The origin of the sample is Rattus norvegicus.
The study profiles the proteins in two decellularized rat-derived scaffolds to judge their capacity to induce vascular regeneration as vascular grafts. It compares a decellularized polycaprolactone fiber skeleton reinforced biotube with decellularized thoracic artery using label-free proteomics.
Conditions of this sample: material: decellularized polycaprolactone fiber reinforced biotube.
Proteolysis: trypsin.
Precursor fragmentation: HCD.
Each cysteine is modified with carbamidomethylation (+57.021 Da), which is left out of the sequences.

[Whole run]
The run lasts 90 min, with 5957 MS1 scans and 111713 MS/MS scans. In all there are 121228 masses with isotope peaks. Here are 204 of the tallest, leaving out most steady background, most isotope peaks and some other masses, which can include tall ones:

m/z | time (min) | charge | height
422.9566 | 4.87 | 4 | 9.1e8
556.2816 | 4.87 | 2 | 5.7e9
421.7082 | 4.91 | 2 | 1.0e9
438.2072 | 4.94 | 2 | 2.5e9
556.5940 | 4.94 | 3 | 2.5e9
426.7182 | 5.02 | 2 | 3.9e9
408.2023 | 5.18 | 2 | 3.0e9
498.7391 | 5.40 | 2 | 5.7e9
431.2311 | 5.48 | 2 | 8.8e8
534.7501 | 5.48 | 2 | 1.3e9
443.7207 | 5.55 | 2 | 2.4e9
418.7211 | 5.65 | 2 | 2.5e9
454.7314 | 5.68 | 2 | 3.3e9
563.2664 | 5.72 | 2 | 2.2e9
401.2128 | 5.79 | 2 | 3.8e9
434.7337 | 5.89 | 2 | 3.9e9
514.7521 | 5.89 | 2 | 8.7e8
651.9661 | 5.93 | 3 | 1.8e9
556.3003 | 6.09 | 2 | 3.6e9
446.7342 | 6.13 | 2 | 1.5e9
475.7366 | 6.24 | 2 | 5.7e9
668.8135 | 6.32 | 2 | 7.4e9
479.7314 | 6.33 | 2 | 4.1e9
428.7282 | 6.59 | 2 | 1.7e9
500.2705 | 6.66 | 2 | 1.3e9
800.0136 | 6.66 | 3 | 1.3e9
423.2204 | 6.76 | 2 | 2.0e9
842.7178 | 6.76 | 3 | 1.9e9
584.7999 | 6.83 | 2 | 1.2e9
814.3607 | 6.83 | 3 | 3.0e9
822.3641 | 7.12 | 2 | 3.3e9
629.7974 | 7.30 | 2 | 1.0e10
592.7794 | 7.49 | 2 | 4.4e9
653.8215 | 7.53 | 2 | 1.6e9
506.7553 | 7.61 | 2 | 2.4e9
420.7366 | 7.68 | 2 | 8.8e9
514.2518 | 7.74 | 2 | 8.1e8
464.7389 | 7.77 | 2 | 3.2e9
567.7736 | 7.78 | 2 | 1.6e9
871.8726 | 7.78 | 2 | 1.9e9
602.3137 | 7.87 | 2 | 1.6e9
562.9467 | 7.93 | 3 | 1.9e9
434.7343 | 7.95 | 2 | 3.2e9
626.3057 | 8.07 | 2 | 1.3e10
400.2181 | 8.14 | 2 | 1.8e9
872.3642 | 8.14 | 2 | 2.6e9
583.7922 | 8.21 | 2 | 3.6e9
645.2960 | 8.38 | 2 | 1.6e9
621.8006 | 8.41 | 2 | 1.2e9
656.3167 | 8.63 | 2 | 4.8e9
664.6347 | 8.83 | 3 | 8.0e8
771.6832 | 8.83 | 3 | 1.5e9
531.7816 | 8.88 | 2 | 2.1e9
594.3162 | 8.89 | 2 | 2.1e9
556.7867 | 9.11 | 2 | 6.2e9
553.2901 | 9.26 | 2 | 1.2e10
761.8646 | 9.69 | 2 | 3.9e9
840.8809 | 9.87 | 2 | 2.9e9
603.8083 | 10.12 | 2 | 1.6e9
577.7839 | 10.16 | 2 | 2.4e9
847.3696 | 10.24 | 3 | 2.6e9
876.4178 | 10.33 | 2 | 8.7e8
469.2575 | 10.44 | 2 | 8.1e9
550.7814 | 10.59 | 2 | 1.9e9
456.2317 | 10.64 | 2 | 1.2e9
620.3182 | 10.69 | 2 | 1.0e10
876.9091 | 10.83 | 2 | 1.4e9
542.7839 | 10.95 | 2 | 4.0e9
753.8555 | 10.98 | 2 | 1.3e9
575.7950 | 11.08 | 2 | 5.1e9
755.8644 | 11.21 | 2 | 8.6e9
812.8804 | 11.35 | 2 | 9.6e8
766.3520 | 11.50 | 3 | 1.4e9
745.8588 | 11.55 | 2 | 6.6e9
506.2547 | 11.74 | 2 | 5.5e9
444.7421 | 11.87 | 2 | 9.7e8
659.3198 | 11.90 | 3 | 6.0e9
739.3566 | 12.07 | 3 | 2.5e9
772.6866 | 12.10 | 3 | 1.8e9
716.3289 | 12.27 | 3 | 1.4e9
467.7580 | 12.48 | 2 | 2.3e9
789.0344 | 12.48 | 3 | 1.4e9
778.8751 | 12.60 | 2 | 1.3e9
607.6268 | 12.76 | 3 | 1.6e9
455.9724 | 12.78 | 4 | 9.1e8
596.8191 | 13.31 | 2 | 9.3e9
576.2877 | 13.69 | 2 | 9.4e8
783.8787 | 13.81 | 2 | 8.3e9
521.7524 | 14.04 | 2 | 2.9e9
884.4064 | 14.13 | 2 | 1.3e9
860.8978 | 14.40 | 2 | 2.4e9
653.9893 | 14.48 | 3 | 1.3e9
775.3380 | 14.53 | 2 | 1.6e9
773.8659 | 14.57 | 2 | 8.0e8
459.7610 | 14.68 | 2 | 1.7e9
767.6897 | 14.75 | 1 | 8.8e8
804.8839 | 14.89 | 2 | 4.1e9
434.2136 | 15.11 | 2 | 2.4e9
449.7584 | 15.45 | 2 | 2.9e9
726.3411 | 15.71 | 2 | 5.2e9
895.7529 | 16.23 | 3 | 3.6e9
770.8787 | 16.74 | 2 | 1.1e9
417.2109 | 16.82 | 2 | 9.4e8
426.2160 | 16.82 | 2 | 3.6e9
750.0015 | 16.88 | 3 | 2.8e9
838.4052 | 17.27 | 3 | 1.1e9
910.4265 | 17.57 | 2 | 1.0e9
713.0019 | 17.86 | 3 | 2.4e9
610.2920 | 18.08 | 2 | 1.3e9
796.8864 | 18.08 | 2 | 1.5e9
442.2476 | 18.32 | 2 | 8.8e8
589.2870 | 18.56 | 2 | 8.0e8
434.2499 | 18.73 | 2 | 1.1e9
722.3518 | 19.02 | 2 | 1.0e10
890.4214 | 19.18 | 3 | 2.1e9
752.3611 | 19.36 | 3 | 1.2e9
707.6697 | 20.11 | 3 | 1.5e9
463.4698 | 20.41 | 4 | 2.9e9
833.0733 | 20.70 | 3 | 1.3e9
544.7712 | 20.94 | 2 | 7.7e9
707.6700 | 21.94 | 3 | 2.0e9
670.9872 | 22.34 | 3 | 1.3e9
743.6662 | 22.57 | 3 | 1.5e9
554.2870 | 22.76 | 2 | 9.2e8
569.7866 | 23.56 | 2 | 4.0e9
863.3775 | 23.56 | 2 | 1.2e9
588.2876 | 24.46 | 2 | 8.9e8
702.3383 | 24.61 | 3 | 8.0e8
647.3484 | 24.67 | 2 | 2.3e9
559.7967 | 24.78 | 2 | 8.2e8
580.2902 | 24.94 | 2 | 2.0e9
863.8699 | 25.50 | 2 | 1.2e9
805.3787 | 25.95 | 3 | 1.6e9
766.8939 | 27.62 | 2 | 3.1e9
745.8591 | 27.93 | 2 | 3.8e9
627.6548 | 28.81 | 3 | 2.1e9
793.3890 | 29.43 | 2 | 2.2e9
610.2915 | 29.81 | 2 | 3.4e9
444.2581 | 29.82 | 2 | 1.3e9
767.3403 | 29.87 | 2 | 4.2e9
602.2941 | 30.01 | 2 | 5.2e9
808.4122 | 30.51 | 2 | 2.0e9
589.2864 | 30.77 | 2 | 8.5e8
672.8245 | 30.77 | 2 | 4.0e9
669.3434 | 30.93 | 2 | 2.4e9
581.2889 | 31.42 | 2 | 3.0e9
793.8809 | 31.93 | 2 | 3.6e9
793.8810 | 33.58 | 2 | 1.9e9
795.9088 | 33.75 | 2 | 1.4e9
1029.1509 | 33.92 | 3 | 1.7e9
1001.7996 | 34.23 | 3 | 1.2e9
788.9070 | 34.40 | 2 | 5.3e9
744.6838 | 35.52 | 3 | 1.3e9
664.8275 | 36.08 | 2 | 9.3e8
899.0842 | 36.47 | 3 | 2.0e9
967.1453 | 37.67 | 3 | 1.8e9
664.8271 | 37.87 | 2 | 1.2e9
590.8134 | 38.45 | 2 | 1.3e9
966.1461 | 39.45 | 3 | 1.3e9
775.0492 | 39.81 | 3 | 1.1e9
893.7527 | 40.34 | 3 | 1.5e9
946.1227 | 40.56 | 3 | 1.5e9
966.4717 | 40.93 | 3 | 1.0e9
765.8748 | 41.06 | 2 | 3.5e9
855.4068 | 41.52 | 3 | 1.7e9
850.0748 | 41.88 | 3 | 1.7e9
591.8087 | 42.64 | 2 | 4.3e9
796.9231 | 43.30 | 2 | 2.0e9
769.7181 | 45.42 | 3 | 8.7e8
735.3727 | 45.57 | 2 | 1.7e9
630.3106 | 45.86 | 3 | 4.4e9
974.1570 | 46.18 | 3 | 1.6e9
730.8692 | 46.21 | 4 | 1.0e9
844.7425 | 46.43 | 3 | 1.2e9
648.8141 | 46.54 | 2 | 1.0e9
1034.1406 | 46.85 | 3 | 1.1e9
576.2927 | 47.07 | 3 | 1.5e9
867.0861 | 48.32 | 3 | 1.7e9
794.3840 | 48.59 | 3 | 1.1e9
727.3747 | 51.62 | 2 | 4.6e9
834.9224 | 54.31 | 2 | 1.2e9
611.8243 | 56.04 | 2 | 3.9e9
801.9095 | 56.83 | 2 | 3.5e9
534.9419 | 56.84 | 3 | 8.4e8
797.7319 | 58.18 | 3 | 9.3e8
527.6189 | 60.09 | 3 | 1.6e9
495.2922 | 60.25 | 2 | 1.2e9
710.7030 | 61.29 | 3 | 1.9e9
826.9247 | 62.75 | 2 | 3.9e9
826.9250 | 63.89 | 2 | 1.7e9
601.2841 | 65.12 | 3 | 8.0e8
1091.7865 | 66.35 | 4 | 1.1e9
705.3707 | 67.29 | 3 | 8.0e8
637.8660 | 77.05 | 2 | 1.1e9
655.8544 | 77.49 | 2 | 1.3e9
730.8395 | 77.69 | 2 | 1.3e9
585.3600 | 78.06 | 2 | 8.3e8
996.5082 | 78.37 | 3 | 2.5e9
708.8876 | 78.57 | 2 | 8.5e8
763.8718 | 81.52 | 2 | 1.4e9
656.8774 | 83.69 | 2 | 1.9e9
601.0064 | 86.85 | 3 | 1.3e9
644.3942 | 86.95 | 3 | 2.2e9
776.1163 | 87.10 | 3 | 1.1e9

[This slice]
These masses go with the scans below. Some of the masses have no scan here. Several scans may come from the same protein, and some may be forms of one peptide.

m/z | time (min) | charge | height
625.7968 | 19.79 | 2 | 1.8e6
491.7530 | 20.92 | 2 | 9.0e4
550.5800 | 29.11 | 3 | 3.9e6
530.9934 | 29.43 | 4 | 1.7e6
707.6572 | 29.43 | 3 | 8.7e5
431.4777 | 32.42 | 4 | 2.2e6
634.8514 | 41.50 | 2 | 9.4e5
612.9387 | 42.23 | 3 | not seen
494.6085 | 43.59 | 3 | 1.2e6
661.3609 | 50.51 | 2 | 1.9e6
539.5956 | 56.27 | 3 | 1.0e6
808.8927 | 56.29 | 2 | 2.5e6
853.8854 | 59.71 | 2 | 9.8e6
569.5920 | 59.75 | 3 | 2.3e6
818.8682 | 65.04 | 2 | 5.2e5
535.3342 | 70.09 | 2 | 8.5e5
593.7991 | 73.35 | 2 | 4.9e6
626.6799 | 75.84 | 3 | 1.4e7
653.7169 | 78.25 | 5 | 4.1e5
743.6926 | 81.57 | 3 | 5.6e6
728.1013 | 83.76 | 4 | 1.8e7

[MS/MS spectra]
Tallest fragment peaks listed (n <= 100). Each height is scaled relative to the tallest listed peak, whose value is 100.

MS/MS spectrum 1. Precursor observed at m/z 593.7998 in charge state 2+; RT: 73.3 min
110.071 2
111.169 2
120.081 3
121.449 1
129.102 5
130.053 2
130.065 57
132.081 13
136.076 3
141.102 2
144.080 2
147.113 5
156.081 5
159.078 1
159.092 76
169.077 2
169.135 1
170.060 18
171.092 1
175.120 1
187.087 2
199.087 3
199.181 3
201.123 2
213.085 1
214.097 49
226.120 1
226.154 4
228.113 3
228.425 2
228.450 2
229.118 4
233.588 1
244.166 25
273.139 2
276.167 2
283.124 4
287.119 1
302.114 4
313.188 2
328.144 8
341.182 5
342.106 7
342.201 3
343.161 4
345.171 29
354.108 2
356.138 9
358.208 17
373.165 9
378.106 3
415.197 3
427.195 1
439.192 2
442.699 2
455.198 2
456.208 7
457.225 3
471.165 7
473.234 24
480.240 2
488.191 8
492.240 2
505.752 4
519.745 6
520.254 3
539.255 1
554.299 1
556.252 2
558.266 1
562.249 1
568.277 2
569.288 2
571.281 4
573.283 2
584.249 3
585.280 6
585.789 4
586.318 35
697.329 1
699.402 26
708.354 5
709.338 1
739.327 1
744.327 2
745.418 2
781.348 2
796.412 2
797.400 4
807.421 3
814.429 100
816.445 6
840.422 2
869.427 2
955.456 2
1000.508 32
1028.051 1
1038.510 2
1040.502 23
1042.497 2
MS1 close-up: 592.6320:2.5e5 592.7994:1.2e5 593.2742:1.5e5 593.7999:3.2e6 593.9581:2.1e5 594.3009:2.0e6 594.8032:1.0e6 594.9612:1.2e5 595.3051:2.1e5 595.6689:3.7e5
Match: WWDIIDNPK, probability 99%
Ions assigned:
ion	m/z
y1-H2O	129.102
y1	147.113
Imm-W	159.092
int(DI-CO)	201.123
y2-H2O	226.154
y4-H2O++	228.113
int(DI)	229.118
y2	244.166
int(WD)	302.114
y3-NH3	341.182
int(DII)	342.201
int(IDN)	343.161
a2	345.171
y3	358.208
b2	373.165
int(WDI)	415.197
y4-NH3	456.208
int(DIID)	457.225
y4	473.234
b3	488.191
y8-NH3++	492.240
y5-NH3	569.288
parent-NH3++	585.280
y5	586.318
y6	699.402
y7-H2O	796.412
y7-NH3	797.400
y7	814.429
y8	1000.508

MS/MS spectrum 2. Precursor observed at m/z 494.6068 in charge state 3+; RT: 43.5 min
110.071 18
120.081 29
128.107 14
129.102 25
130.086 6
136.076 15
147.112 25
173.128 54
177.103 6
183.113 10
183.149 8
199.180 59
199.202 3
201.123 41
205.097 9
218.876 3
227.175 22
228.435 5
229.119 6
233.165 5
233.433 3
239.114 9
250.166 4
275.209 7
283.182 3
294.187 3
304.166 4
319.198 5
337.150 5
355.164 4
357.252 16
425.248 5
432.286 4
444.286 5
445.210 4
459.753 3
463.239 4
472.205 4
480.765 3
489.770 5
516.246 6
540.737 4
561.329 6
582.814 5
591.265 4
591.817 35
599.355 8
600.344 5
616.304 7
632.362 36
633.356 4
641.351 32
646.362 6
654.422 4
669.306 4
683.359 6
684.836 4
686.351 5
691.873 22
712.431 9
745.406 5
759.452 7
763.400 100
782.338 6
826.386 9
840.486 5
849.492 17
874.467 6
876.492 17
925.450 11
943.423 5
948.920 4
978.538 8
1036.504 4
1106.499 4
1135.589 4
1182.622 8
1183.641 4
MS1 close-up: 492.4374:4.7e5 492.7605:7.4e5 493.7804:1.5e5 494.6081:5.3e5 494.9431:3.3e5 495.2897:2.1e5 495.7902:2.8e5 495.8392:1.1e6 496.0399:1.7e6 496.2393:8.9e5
Match: VTVGFEHLNQPIK, probability 99%
Ions assigned:
ion	m/z
Imm-H	110.071
Imm-F	120.081
y1-H2O	129.102
y1-NH3	130.086
y1	147.112
a2	173.128
int(GF-CO)	177.103
b2-H2O	183.113
b2	201.123
int(GF)	205.097
int(VGF)	304.166
y3	357.252
y7++	425.248
y8-H2O++	480.765
y8++	489.770
y10-H2O++	582.814
y10++	591.817
y5	599.355
y11++	641.351
y12-NH3++	683.359
y12++	691.873
y6	712.431
y7	849.492
y8	978.538
y10	1182.622

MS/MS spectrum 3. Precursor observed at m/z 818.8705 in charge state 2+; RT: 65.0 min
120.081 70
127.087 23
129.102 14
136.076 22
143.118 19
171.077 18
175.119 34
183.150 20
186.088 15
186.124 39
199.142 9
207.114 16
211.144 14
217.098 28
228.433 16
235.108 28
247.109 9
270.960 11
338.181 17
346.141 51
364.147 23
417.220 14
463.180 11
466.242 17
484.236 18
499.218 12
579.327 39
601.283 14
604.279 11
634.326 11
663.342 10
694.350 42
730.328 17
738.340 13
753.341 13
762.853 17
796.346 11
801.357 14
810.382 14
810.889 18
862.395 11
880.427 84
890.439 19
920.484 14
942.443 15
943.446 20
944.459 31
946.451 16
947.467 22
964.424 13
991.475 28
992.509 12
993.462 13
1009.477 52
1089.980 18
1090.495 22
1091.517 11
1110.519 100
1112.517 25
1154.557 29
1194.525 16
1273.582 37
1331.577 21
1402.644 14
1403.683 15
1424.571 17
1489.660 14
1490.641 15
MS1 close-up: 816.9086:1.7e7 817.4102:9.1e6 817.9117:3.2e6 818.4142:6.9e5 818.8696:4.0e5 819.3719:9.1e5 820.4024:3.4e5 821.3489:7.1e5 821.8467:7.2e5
Match: FSEYTEWDLQYR, probability 99%
Ions assigned:
ion	m/z
Imm-F	120.081
Imm-Y	136.076
y1	175.119
a2	207.114
b2-H2O	217.098
b2	235.108
y2	338.181
b3-H2O	346.141
b3	364.147
y3	466.242
y4	579.327
y5	694.350
y6	880.427
y7-H2O	991.475
y7	1009.477
y8	1110.519
y9	1273.582
y10	1402.644
y11	1489.660

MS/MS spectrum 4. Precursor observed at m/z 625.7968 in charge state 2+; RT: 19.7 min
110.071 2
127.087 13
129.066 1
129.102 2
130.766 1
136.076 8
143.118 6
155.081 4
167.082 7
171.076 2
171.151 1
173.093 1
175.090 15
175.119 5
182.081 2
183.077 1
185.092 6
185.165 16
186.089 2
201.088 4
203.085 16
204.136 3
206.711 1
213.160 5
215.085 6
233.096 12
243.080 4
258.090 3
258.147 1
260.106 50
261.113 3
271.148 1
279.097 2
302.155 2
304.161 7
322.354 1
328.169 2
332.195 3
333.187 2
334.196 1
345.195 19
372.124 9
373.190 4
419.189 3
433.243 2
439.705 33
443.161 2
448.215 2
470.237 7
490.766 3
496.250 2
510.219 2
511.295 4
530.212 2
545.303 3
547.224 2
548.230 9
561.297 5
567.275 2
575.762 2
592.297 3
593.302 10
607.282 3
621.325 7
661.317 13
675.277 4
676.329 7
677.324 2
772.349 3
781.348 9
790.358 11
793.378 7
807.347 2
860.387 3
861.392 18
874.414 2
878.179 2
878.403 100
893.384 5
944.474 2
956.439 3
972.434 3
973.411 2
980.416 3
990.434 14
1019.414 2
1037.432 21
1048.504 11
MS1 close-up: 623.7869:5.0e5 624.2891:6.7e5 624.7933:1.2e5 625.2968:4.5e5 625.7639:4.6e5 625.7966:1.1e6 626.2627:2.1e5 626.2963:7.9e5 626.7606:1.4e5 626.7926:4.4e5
Match: AMGLPCSTTQGK, probability 99%
Ions assigned:
ion	m/z
y1-H2O	129.102
a2	175.090
int(QG)	186.089
b2	203.085
y2	204.136
int(PC)	258.090
b3	260.106
y6-H2O++	302.155
y3	332.195
a4	345.195
b4	373.190
y4	433.243
y8++	439.705
b5	470.237
y9++	496.250
y6	621.325
int(PCSTTQ)	675.277
y7	781.348
y8-H2O	860.387
y8-NH3	861.392
y8	878.403
y10	1048.504
Probable second peptide in the scan: EMEAELEDER/2 at m/z 625.76, with y1 175.119, y2 304.161, y3 419.189, y4 548.230, y5 661.317, y6 790.358, y8 990.434

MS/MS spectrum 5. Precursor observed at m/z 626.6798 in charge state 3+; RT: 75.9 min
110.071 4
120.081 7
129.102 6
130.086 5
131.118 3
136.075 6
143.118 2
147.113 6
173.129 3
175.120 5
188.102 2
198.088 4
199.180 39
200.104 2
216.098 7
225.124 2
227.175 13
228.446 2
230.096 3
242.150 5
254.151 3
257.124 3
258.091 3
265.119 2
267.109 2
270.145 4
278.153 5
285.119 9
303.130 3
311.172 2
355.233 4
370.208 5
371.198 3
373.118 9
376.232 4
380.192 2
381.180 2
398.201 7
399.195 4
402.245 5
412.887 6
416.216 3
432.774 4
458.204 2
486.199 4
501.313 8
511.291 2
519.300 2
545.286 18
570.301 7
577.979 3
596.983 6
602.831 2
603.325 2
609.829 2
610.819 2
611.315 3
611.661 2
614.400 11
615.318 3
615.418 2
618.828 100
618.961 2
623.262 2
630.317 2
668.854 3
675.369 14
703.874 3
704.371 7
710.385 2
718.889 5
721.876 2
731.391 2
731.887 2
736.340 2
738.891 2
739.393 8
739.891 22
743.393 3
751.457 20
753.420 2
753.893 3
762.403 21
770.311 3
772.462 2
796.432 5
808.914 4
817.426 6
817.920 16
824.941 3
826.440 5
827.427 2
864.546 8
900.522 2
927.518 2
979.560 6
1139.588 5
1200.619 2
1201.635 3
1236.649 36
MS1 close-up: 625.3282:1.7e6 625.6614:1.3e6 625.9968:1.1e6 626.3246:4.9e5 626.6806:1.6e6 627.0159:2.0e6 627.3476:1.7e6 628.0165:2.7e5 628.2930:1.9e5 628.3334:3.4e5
Match: LLQSSLPCDIHLVNLR, probability 99%
Ions assigned:
ion	m/z
Imm-H	110.071
y1	175.120
int(QS-CO)	188.102
int(QS-H2O)	198.088
a2	199.180
int(QS)	216.098
b2	227.175
int(PC-CO)	230.096
int(LQ)	242.150
int(PC)	258.091
int(QSS-H2O)	285.119
int(QSS)	303.130
b3	355.233
int(PCD)	373.118
y6++	376.232
y3	402.245
int(LQSS)	416.216
y7++	432.774
int(SLPC)	458.204
int(LPCD)	486.199
y4	501.313
b5-H2O	511.291
y9++	570.301
y10-H2O++	609.829
y5	614.400
y10++	618.828
int(PCDIH)	623.262
y11++	675.369
y12++	718.889
int(PCDIHL)	736.340
b13++	738.891
y6	751.457
y13-NH3++	753.893
y13++	762.403
y14-H2O++	817.426
y14-NH3++	817.920
y14++	826.440
y7	864.546
y8	979.560
y9	1139.588
y10	1236.649

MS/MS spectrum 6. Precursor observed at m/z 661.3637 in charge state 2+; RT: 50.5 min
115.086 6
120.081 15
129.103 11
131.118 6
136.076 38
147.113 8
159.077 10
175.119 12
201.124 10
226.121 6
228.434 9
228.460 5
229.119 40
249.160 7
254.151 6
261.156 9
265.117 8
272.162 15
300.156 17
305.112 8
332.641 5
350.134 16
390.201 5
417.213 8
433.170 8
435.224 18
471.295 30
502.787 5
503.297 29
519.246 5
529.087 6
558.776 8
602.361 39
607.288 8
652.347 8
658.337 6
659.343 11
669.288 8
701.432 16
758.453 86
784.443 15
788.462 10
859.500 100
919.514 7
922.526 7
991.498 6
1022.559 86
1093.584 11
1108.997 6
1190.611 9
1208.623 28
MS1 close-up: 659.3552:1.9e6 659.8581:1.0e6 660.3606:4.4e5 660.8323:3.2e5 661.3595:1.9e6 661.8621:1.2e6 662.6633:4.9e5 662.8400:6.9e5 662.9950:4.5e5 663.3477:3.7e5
Match: LN(deam)AYTGVVSLQR, probability 90%
Ions assigned:
ion	m/z
Imm-Y	136.076
int(TG)	159.077
y1	175.119
a2	201.124
b2	229.119
int(YT)	265.117
a3	272.162
b3	300.156
int(N(deam)AY)	350.134
y9-H2O++	502.787
y4	503.297
y5	602.361
parent-H2O++	652.347
y6	701.432
y7	758.453
y8	859.500
y9	1022.559
y10	1093.584
y11-H2O	1190.611
y11	1208.623

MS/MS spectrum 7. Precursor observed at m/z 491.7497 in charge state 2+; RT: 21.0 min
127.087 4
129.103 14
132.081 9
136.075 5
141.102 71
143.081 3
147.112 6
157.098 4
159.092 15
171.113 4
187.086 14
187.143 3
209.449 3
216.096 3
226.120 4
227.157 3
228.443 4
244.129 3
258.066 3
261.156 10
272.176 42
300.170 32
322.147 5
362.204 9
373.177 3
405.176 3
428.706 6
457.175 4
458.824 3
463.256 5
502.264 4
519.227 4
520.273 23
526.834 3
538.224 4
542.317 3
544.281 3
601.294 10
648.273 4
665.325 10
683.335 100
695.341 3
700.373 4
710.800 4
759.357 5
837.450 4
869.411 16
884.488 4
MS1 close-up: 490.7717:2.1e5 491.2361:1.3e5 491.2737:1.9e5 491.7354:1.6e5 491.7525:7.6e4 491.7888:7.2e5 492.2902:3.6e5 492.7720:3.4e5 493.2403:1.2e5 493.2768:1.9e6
Match: LWYGTTNK, probability 90%
Ions assigned:
ion	m/z
y1-H2O	129.103
Imm-Y	136.075
y1	147.112
Imm-W	159.092
int(TN)	216.096
y2-NH3	244.129
y2	261.156
a2	272.176
b2	300.170
y3	362.204
y4	463.256
y5-H2O	502.264
y5	520.273
y6-H2O	665.325
y6	683.335
y7	869.411

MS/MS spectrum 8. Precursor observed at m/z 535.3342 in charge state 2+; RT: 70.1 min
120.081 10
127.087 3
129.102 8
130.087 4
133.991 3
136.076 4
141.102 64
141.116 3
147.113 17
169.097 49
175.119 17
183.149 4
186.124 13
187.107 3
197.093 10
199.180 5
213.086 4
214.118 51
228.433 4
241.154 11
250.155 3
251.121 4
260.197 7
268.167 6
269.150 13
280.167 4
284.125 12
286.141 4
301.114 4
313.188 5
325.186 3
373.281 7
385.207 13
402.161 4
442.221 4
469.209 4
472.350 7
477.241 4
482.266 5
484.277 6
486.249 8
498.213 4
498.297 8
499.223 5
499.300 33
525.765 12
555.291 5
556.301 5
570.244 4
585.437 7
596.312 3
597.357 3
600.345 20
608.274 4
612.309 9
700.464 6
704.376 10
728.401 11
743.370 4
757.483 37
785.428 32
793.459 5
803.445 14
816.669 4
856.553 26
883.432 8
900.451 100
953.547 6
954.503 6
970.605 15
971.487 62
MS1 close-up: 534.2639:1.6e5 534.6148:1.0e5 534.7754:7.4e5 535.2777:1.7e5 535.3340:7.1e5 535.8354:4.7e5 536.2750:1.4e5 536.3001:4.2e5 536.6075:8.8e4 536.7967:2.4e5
Match: VNVGDIVIIK, probability 99%
Ions assigned:
ion	m/z
y1-H2O	129.102
y1-NH3	130.087
y1	147.113
a2	186.124
b2-NH3	197.093
b2	214.118
y2	260.197
int(GDI)	286.141
b3	313.188
y3	373.281
int(VGDI)	385.207
y4	472.350
y5	585.437
y6	700.464
y7	757.483
y8	856.553

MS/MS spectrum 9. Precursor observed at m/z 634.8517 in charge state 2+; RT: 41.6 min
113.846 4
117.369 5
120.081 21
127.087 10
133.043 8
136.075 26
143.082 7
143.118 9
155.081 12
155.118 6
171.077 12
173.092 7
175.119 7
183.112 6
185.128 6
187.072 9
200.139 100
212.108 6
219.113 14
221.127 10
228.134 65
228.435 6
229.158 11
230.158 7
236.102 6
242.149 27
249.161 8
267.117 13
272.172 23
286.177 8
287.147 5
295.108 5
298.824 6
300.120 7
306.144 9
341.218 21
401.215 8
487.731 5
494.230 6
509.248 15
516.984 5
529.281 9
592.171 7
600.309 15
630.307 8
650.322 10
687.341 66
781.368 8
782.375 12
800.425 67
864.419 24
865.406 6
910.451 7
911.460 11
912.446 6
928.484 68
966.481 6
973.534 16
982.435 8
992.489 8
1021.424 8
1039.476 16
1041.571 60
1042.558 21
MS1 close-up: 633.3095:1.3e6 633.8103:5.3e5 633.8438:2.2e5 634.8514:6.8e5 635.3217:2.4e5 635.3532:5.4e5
Match: NIIQLSAQEPR, probability 99%
Ions assigned:
ion	m/z
y1	175.119
a2	200.139
b2	228.134
int(IQ)	242.149
y2	272.172
b3	341.218
y3	401.215
y5	600.309
y6	687.341
y7	800.425
y8-NH3	911.460
y8	928.484
y9	1041.571

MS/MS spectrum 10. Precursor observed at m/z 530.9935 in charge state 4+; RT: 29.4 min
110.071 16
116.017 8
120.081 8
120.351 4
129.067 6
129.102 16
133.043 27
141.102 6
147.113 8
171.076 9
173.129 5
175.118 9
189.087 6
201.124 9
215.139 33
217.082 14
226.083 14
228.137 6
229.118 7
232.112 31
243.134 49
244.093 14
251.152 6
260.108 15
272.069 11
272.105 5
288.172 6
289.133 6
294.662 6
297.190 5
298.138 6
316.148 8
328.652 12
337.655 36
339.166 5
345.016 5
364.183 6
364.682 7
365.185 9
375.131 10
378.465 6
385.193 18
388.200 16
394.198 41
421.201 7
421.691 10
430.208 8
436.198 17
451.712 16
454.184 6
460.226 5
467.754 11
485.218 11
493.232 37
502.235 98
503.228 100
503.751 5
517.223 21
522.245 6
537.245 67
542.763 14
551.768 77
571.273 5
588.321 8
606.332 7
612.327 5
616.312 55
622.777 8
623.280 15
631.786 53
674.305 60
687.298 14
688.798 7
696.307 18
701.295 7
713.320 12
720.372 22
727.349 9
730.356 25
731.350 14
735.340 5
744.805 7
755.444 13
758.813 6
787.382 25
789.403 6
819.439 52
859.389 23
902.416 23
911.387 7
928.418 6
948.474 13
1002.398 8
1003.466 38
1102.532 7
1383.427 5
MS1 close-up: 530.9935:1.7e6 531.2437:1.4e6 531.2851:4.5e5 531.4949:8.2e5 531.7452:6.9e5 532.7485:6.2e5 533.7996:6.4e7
Match: KCVDINECVTDLHTCTR, probability 99%
Ions assigned:
ion	m/z
Imm-H	110.071
Imm-C(cam)	133.043
int(VT-CO)	173.129
y1	175.118
int(TD-CO)	189.087
int(VT)	201.124
int(TD)	217.082
int(NE-H2O)	226.083
int(IN)	228.137
int(DI)	229.118
int(CV-CO)	232.112
int(NE)	244.093
int(LH)	251.152
int(CV)	260.108
b2-NH3	272.105
b2	289.133
int(VTD-H2O)	298.138
int(VTD)	316.148
y5-H2O++	328.652
y5++	337.655
int(CVD)	375.131
y6-H2O++	385.193
b3	388.200
y6++	394.198
b7-H2O++	421.201
b7-NH3++	421.691
b7++	430.208
y3	436.198
y7++	451.712
b4-H2O	485.218
y8-H2O++	493.232
y8++	502.235
b4	503.228
y4	537.245
y9-H2O++	542.763
y9++	551.768
a5	588.321
b5	616.312
y10-H2O++	622.777
y10++	631.786
y5	674.305
y11-H2O++	687.298
y11++	696.307
b6	730.356
y6	787.382
b7	859.389
y7	902.416
b8-NH3	1002.398
y8	1003.466
y9	1102.532

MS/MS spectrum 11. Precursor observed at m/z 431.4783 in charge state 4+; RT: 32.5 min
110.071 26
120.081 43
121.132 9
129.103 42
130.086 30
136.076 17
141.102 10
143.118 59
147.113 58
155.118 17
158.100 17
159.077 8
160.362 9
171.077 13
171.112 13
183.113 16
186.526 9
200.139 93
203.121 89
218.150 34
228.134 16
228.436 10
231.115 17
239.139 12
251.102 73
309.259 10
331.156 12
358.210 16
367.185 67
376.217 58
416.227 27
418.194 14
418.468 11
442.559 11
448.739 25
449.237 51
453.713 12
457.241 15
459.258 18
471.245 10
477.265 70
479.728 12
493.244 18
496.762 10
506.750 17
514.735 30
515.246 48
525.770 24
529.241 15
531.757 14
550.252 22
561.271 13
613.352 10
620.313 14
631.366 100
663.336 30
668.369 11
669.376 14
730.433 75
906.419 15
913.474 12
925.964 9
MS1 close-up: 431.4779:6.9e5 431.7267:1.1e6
Match: NLGLFQHHDAITGTAK, probability 99%
Ions assigned:
ion	m/z
Imm-H	110.071
Imm-F	120.081
y1-H2O	129.103
y1-NH3	130.086
y1	147.113
a2	200.139
y2	218.150
b2	228.134
y5++	239.139
y4-H2O	358.210
y4	376.217
y12+++	442.559
y9++	457.241
y5-H2O	459.258
y5	477.265
y10++	525.770
b9++	531.757
int(FQHH)	550.252
y12++	663.336
y9	913.474

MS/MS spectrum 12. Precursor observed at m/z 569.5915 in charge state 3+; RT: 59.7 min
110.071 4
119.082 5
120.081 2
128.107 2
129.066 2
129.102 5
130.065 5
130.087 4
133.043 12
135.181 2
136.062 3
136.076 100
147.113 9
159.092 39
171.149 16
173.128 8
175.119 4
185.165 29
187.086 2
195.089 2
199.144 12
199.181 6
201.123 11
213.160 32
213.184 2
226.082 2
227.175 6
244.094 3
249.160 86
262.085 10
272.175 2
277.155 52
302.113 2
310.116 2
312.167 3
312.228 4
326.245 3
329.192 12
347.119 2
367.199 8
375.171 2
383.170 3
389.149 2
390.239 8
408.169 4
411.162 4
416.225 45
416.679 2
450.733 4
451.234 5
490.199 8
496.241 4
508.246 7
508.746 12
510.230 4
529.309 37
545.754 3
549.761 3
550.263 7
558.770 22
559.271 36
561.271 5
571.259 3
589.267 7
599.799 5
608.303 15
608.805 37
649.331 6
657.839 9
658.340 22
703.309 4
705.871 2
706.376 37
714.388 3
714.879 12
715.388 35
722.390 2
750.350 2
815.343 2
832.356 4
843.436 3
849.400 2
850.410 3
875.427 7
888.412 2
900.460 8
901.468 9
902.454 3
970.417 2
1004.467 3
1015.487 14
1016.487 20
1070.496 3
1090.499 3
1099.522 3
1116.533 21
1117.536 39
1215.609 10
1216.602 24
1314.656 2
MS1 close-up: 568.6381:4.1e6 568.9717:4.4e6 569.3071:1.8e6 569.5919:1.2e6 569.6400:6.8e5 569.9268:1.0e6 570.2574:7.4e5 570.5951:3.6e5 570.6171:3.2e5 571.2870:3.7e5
Match: TCIDVNECWISPGR, probability 99%
Ions assigned:
ion	m/z
Imm-C(cam)	133.043
Imm-W	159.092
y1	175.119
b2	262.085
y3-NH3	312.167
y3	329.192
b3	375.171
y4	416.225
b4	490.199
y5	529.309
a5	561.271
b5-H2O	571.259
b5	589.267
b6	703.309
y6	715.388
b7	832.356
y7	875.427
y8	1004.467
Probable second peptide in the scan: YLIVVTDGHPLEGYK/3 at m/z 568.64, with y1 147.113, b2 277.155, y3 367.199, b3 390.239, y4 496.241, y6 706.376, y7 843.436, y8 900.460, y9 1015.487, y10 1116.533, y11 1215.609

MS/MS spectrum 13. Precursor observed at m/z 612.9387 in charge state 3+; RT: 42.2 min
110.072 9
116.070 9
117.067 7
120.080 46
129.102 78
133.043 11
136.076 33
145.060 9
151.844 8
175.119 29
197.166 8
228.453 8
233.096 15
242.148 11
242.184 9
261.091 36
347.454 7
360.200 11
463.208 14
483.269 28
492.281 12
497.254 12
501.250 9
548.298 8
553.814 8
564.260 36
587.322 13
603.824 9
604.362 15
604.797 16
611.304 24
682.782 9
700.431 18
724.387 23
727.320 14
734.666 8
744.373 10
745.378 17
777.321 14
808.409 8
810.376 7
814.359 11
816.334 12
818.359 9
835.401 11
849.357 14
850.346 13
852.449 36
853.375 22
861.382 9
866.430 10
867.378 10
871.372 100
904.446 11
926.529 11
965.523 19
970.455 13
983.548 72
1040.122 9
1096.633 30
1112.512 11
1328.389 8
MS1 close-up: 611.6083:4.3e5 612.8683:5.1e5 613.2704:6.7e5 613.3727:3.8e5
Match: SGFSCINTVGSYTCQR, probability 99%
Ions assigned:
ion	m/z
a2	117.067
Imm-F	120.080
Imm-C(cam)	133.043
Imm-Y	136.076
b2	145.060
y1	175.119
y3	463.208
y4	564.260
y5	727.320
y6	814.359
b8-H2O	849.357
b8-NH3	850.346
y7-H2O	853.375
b8	867.378
y7	871.372
y8	970.455

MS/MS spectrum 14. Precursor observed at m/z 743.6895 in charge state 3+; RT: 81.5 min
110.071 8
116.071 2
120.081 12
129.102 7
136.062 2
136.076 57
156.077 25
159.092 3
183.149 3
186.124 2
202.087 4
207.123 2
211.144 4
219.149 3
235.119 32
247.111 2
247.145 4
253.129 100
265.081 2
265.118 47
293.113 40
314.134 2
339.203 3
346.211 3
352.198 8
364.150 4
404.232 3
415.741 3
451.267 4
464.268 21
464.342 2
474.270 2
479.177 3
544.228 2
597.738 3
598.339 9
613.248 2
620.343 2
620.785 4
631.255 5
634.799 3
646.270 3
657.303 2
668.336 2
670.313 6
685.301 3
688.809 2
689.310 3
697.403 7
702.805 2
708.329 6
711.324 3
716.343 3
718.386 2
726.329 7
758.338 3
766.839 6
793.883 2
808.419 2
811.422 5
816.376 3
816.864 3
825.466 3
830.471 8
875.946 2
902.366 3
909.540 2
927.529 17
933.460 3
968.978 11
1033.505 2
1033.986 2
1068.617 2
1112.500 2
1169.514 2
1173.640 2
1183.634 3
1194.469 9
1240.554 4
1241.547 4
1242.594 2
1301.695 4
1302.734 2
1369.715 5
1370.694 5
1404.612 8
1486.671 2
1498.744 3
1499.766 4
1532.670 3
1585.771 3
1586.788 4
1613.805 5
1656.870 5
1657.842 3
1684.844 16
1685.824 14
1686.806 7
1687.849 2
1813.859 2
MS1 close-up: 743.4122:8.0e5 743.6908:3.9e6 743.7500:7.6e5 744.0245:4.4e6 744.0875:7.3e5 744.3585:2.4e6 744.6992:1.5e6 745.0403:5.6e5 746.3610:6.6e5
Match: YEADEWDREPLQVFVVPH, probability 99%
Ions assigned:
ion	m/z
Imm-H	110.071
Imm-F	120.081
Imm-Y	136.076
y1	156.077
Imm-W	159.092
int(PL-CO)	183.149
int(PL)	211.144
int(VF-CO)	219.149
y2-H2O	235.119
int(VF)	247.145
y2	253.129
a2	265.118
b2	293.113
int(PLQ)	339.203
int(VFV)	346.211
y3	352.198
b3	364.150
y4	451.267
int(QVFV)	474.270
b4	479.177
b9++	597.738
y5	598.339
b10++	646.270
y6	697.403
b11++	702.805
y12++	718.386
b12-NH3++	758.338
b12++	766.839
y13++	811.422
b13++	816.376
y7	825.466
y14++	875.946
y15++	933.460
y16++	968.978
y17++	1033.505
b9	1194.469
y11-H2O	1302.734
b11	1404.612
b12	1532.670

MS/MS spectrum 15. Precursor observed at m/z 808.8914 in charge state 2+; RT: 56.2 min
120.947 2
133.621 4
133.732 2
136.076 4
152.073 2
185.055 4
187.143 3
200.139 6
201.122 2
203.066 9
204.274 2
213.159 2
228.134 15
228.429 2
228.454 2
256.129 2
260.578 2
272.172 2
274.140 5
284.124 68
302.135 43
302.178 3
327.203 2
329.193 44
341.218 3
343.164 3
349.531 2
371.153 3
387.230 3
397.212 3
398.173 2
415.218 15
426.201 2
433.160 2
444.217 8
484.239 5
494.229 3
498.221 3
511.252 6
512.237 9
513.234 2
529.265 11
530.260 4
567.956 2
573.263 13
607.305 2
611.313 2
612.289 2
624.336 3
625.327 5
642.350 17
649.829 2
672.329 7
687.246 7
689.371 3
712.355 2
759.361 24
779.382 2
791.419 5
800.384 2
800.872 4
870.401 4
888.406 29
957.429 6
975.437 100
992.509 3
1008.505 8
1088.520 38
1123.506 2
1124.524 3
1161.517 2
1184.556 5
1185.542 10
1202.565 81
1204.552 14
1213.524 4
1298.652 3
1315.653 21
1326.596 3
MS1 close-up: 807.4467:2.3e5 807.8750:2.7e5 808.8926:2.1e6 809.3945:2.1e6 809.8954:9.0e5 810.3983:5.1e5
Match: DSVINLSESVEDGPR, probability 99%
Ions assigned:
ion	m/z
b2-H2O	185.055
int(IN-CO)	200.139
int(LS)	201.122
b2	203.066
int(VI)	213.159
int(IN)	228.134
y2	272.172
a3	274.140
b3-H2O	284.124
b3	302.135
int(VIN)	327.203
y3	329.193
int(INL)	341.218
b4-H2O	397.212
b4	415.218
y4	444.217
b5-H2O	511.252
b5-NH3	512.237
b5	529.265
y5	573.263
b6-H2O	624.336
b6	642.350
y6	672.329
b7-NH3	712.355
y7	759.361
parent-NH3++	800.384
y8-H2O	870.401
y8	888.406
y9-H2O	957.429
y9	975.437
y10	1088.520
y11-H2O	1184.556
y11-NH3	1185.542
y11	1202.565
y12	1315.653

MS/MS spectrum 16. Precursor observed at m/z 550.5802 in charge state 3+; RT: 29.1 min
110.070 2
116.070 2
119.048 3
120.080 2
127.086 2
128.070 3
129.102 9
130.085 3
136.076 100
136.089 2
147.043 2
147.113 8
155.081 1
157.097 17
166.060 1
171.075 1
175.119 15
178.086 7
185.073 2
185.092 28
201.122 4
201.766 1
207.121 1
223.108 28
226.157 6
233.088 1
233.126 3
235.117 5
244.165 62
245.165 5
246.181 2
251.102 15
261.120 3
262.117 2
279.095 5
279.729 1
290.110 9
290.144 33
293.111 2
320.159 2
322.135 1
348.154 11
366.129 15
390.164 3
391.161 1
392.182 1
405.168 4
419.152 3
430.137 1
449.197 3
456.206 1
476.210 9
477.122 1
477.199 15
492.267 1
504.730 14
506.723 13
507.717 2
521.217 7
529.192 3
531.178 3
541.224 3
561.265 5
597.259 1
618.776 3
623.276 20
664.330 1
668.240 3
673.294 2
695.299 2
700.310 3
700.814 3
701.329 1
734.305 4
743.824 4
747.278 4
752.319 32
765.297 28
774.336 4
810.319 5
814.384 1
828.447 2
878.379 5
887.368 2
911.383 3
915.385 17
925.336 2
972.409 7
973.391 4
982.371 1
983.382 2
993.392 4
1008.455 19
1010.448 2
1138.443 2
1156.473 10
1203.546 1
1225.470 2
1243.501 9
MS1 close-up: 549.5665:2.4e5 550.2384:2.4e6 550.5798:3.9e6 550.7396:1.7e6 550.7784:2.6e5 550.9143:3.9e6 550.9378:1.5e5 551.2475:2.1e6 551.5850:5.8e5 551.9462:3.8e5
Match: YSYDIPHTCGPDPK, probability 99%
Ions assigned:
ion	m/z
Imm-H	110.070
int(GP-CO)	127.086
y1-H2O	129.102
y1-NH3	130.085
Imm-Y	136.076
y1	147.113
int(GP)	155.081
int(PH-CO)	207.121
a2	223.108
y2-H2O	226.157
b2-H2O	233.088
int(PH)	235.117
y2	244.165
b2	251.102
int(YD)	279.095
int(SYD)	366.129
int(YDI)	392.182
int(CGPD)	430.137
y8++	456.206
y9++	504.730
b4	529.192
y10++	561.265
y11++	618.776
y6	673.294
y12++	700.310
y12++ M+1	700.814
y13++	743.824
b13++	752.319
y7	774.336
y9	1008.455

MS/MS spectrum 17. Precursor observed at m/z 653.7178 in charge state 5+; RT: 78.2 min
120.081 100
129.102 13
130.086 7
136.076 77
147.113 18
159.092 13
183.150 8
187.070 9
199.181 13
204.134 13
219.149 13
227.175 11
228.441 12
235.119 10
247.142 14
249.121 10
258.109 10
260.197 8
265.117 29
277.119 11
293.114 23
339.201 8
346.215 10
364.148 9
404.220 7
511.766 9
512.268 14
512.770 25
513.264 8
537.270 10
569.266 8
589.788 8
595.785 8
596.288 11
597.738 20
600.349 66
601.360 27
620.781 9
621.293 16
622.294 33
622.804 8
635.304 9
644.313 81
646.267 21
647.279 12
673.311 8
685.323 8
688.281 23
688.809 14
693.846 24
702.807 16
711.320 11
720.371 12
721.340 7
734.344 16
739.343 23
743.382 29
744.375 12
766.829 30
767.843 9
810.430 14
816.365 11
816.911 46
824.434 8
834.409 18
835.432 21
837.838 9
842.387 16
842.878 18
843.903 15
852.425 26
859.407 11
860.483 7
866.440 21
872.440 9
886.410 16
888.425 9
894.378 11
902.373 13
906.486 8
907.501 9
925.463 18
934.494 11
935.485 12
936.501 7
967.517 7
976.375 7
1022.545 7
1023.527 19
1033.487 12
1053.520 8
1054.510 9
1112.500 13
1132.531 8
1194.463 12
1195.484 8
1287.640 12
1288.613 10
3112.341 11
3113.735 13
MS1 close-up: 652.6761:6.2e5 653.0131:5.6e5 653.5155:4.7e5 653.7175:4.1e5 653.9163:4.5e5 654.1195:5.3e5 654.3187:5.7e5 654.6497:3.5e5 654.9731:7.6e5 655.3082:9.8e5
Match: YEADEWDREPLQVFVVPHSHNDPGWLK picked at isotope +1, probability 99%
Ions assigned:
ion	m/z
Imm-F	120.081
y1-H2O	129.102
y1-NH3	130.086
Imm-Y	136.076
y1	147.113
Imm-W	159.092
int(AD)	187.070
int(VF-CO)	219.149
int(PH)	235.119
int(VF)	247.142
y2	260.197
a2	265.117
b2	293.114
int(PLQ)	339.201
b3	364.148
y10++	595.785
y10++ M+1	596.288
b9++	597.738
y5	600.349
y11-H2O++	635.304
y11++	644.313
b10++	646.267
y12-NH3++	685.323
int(PHSHND)	688.281
y12++	693.846
b11++	702.807
y13++	743.382
b12++	766.829
b13++	816.365
y14++	816.911
y15++	866.440
y9	1053.520
b9	1194.463
y11	1287.640

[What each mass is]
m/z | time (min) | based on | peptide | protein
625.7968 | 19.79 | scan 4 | AMGLPCSTTQGK | Man2a1
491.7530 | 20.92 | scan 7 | LWYGTTNK | Man2a1
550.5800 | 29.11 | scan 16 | YSYDIPHTCGPDPK | Man2a1
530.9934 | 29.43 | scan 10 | KCVDINECVTDLHTCTR | Fbln2
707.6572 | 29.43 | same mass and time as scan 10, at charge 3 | KCVDINECVTDLHTCTR | Fbln2
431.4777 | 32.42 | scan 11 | NLGLFQHHDAITGTAK | Man2a1
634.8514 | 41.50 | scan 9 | NIIQLSAQEPR | Man2a1
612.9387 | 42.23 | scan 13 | SGFSCINTVGSYTCQR | Fbln2
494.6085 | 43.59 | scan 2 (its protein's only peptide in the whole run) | VTVGFEHLNQPIK | Tmem181 (rests on one peptide)
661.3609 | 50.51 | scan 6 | LN(deam)AYTGVVSLQR | Fbln2
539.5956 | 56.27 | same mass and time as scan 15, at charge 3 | DSVINLSESVEDGPR | Man2a1
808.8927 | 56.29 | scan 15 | DSVINLSESVEDGPR | Man2a1
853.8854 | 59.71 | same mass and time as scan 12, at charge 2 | TCIDVNECWISPGR | Fbln2
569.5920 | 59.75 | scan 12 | TCIDVNECWISPGR | Fbln2
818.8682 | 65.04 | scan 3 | FSEYTEWDLQYR | Man2a1
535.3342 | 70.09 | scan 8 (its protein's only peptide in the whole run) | VNVGDIVIIK | Atp8a1 (rests on one peptide)
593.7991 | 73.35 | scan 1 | WWDIIDNPK | Man2a1
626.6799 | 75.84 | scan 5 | LLQSSLPCDIHLVNLR | Man2a1
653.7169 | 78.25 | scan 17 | YEADEWDREPLQVFVVPHSHNDPGWLK picked at isotope +1 | Man2a1
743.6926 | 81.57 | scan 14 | YEADEWDREPLQVFVVPH | Man2a1
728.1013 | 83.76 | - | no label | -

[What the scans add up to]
- Scans 1, 3, 4, 5, 7, 9, 11, 14, 15, 16 and 17: 11 peptides of Alpha-mannosidase 2 (Man2a1, P28494). These scans cover residues 74-88, 155-181, 221-229, 351-364, 428-439, 561-576, 638-648, 795-802, 1041-1056 and 1087-1098 of its 1148 residues.
- Scans 6, 10, 12 and 13: 4 peptides of Fibulin-2 (Fbln2, G3V6X1). These scans cover residues 754-770, 861-876, 936-949 and 1173-1184 of its 1222 residues.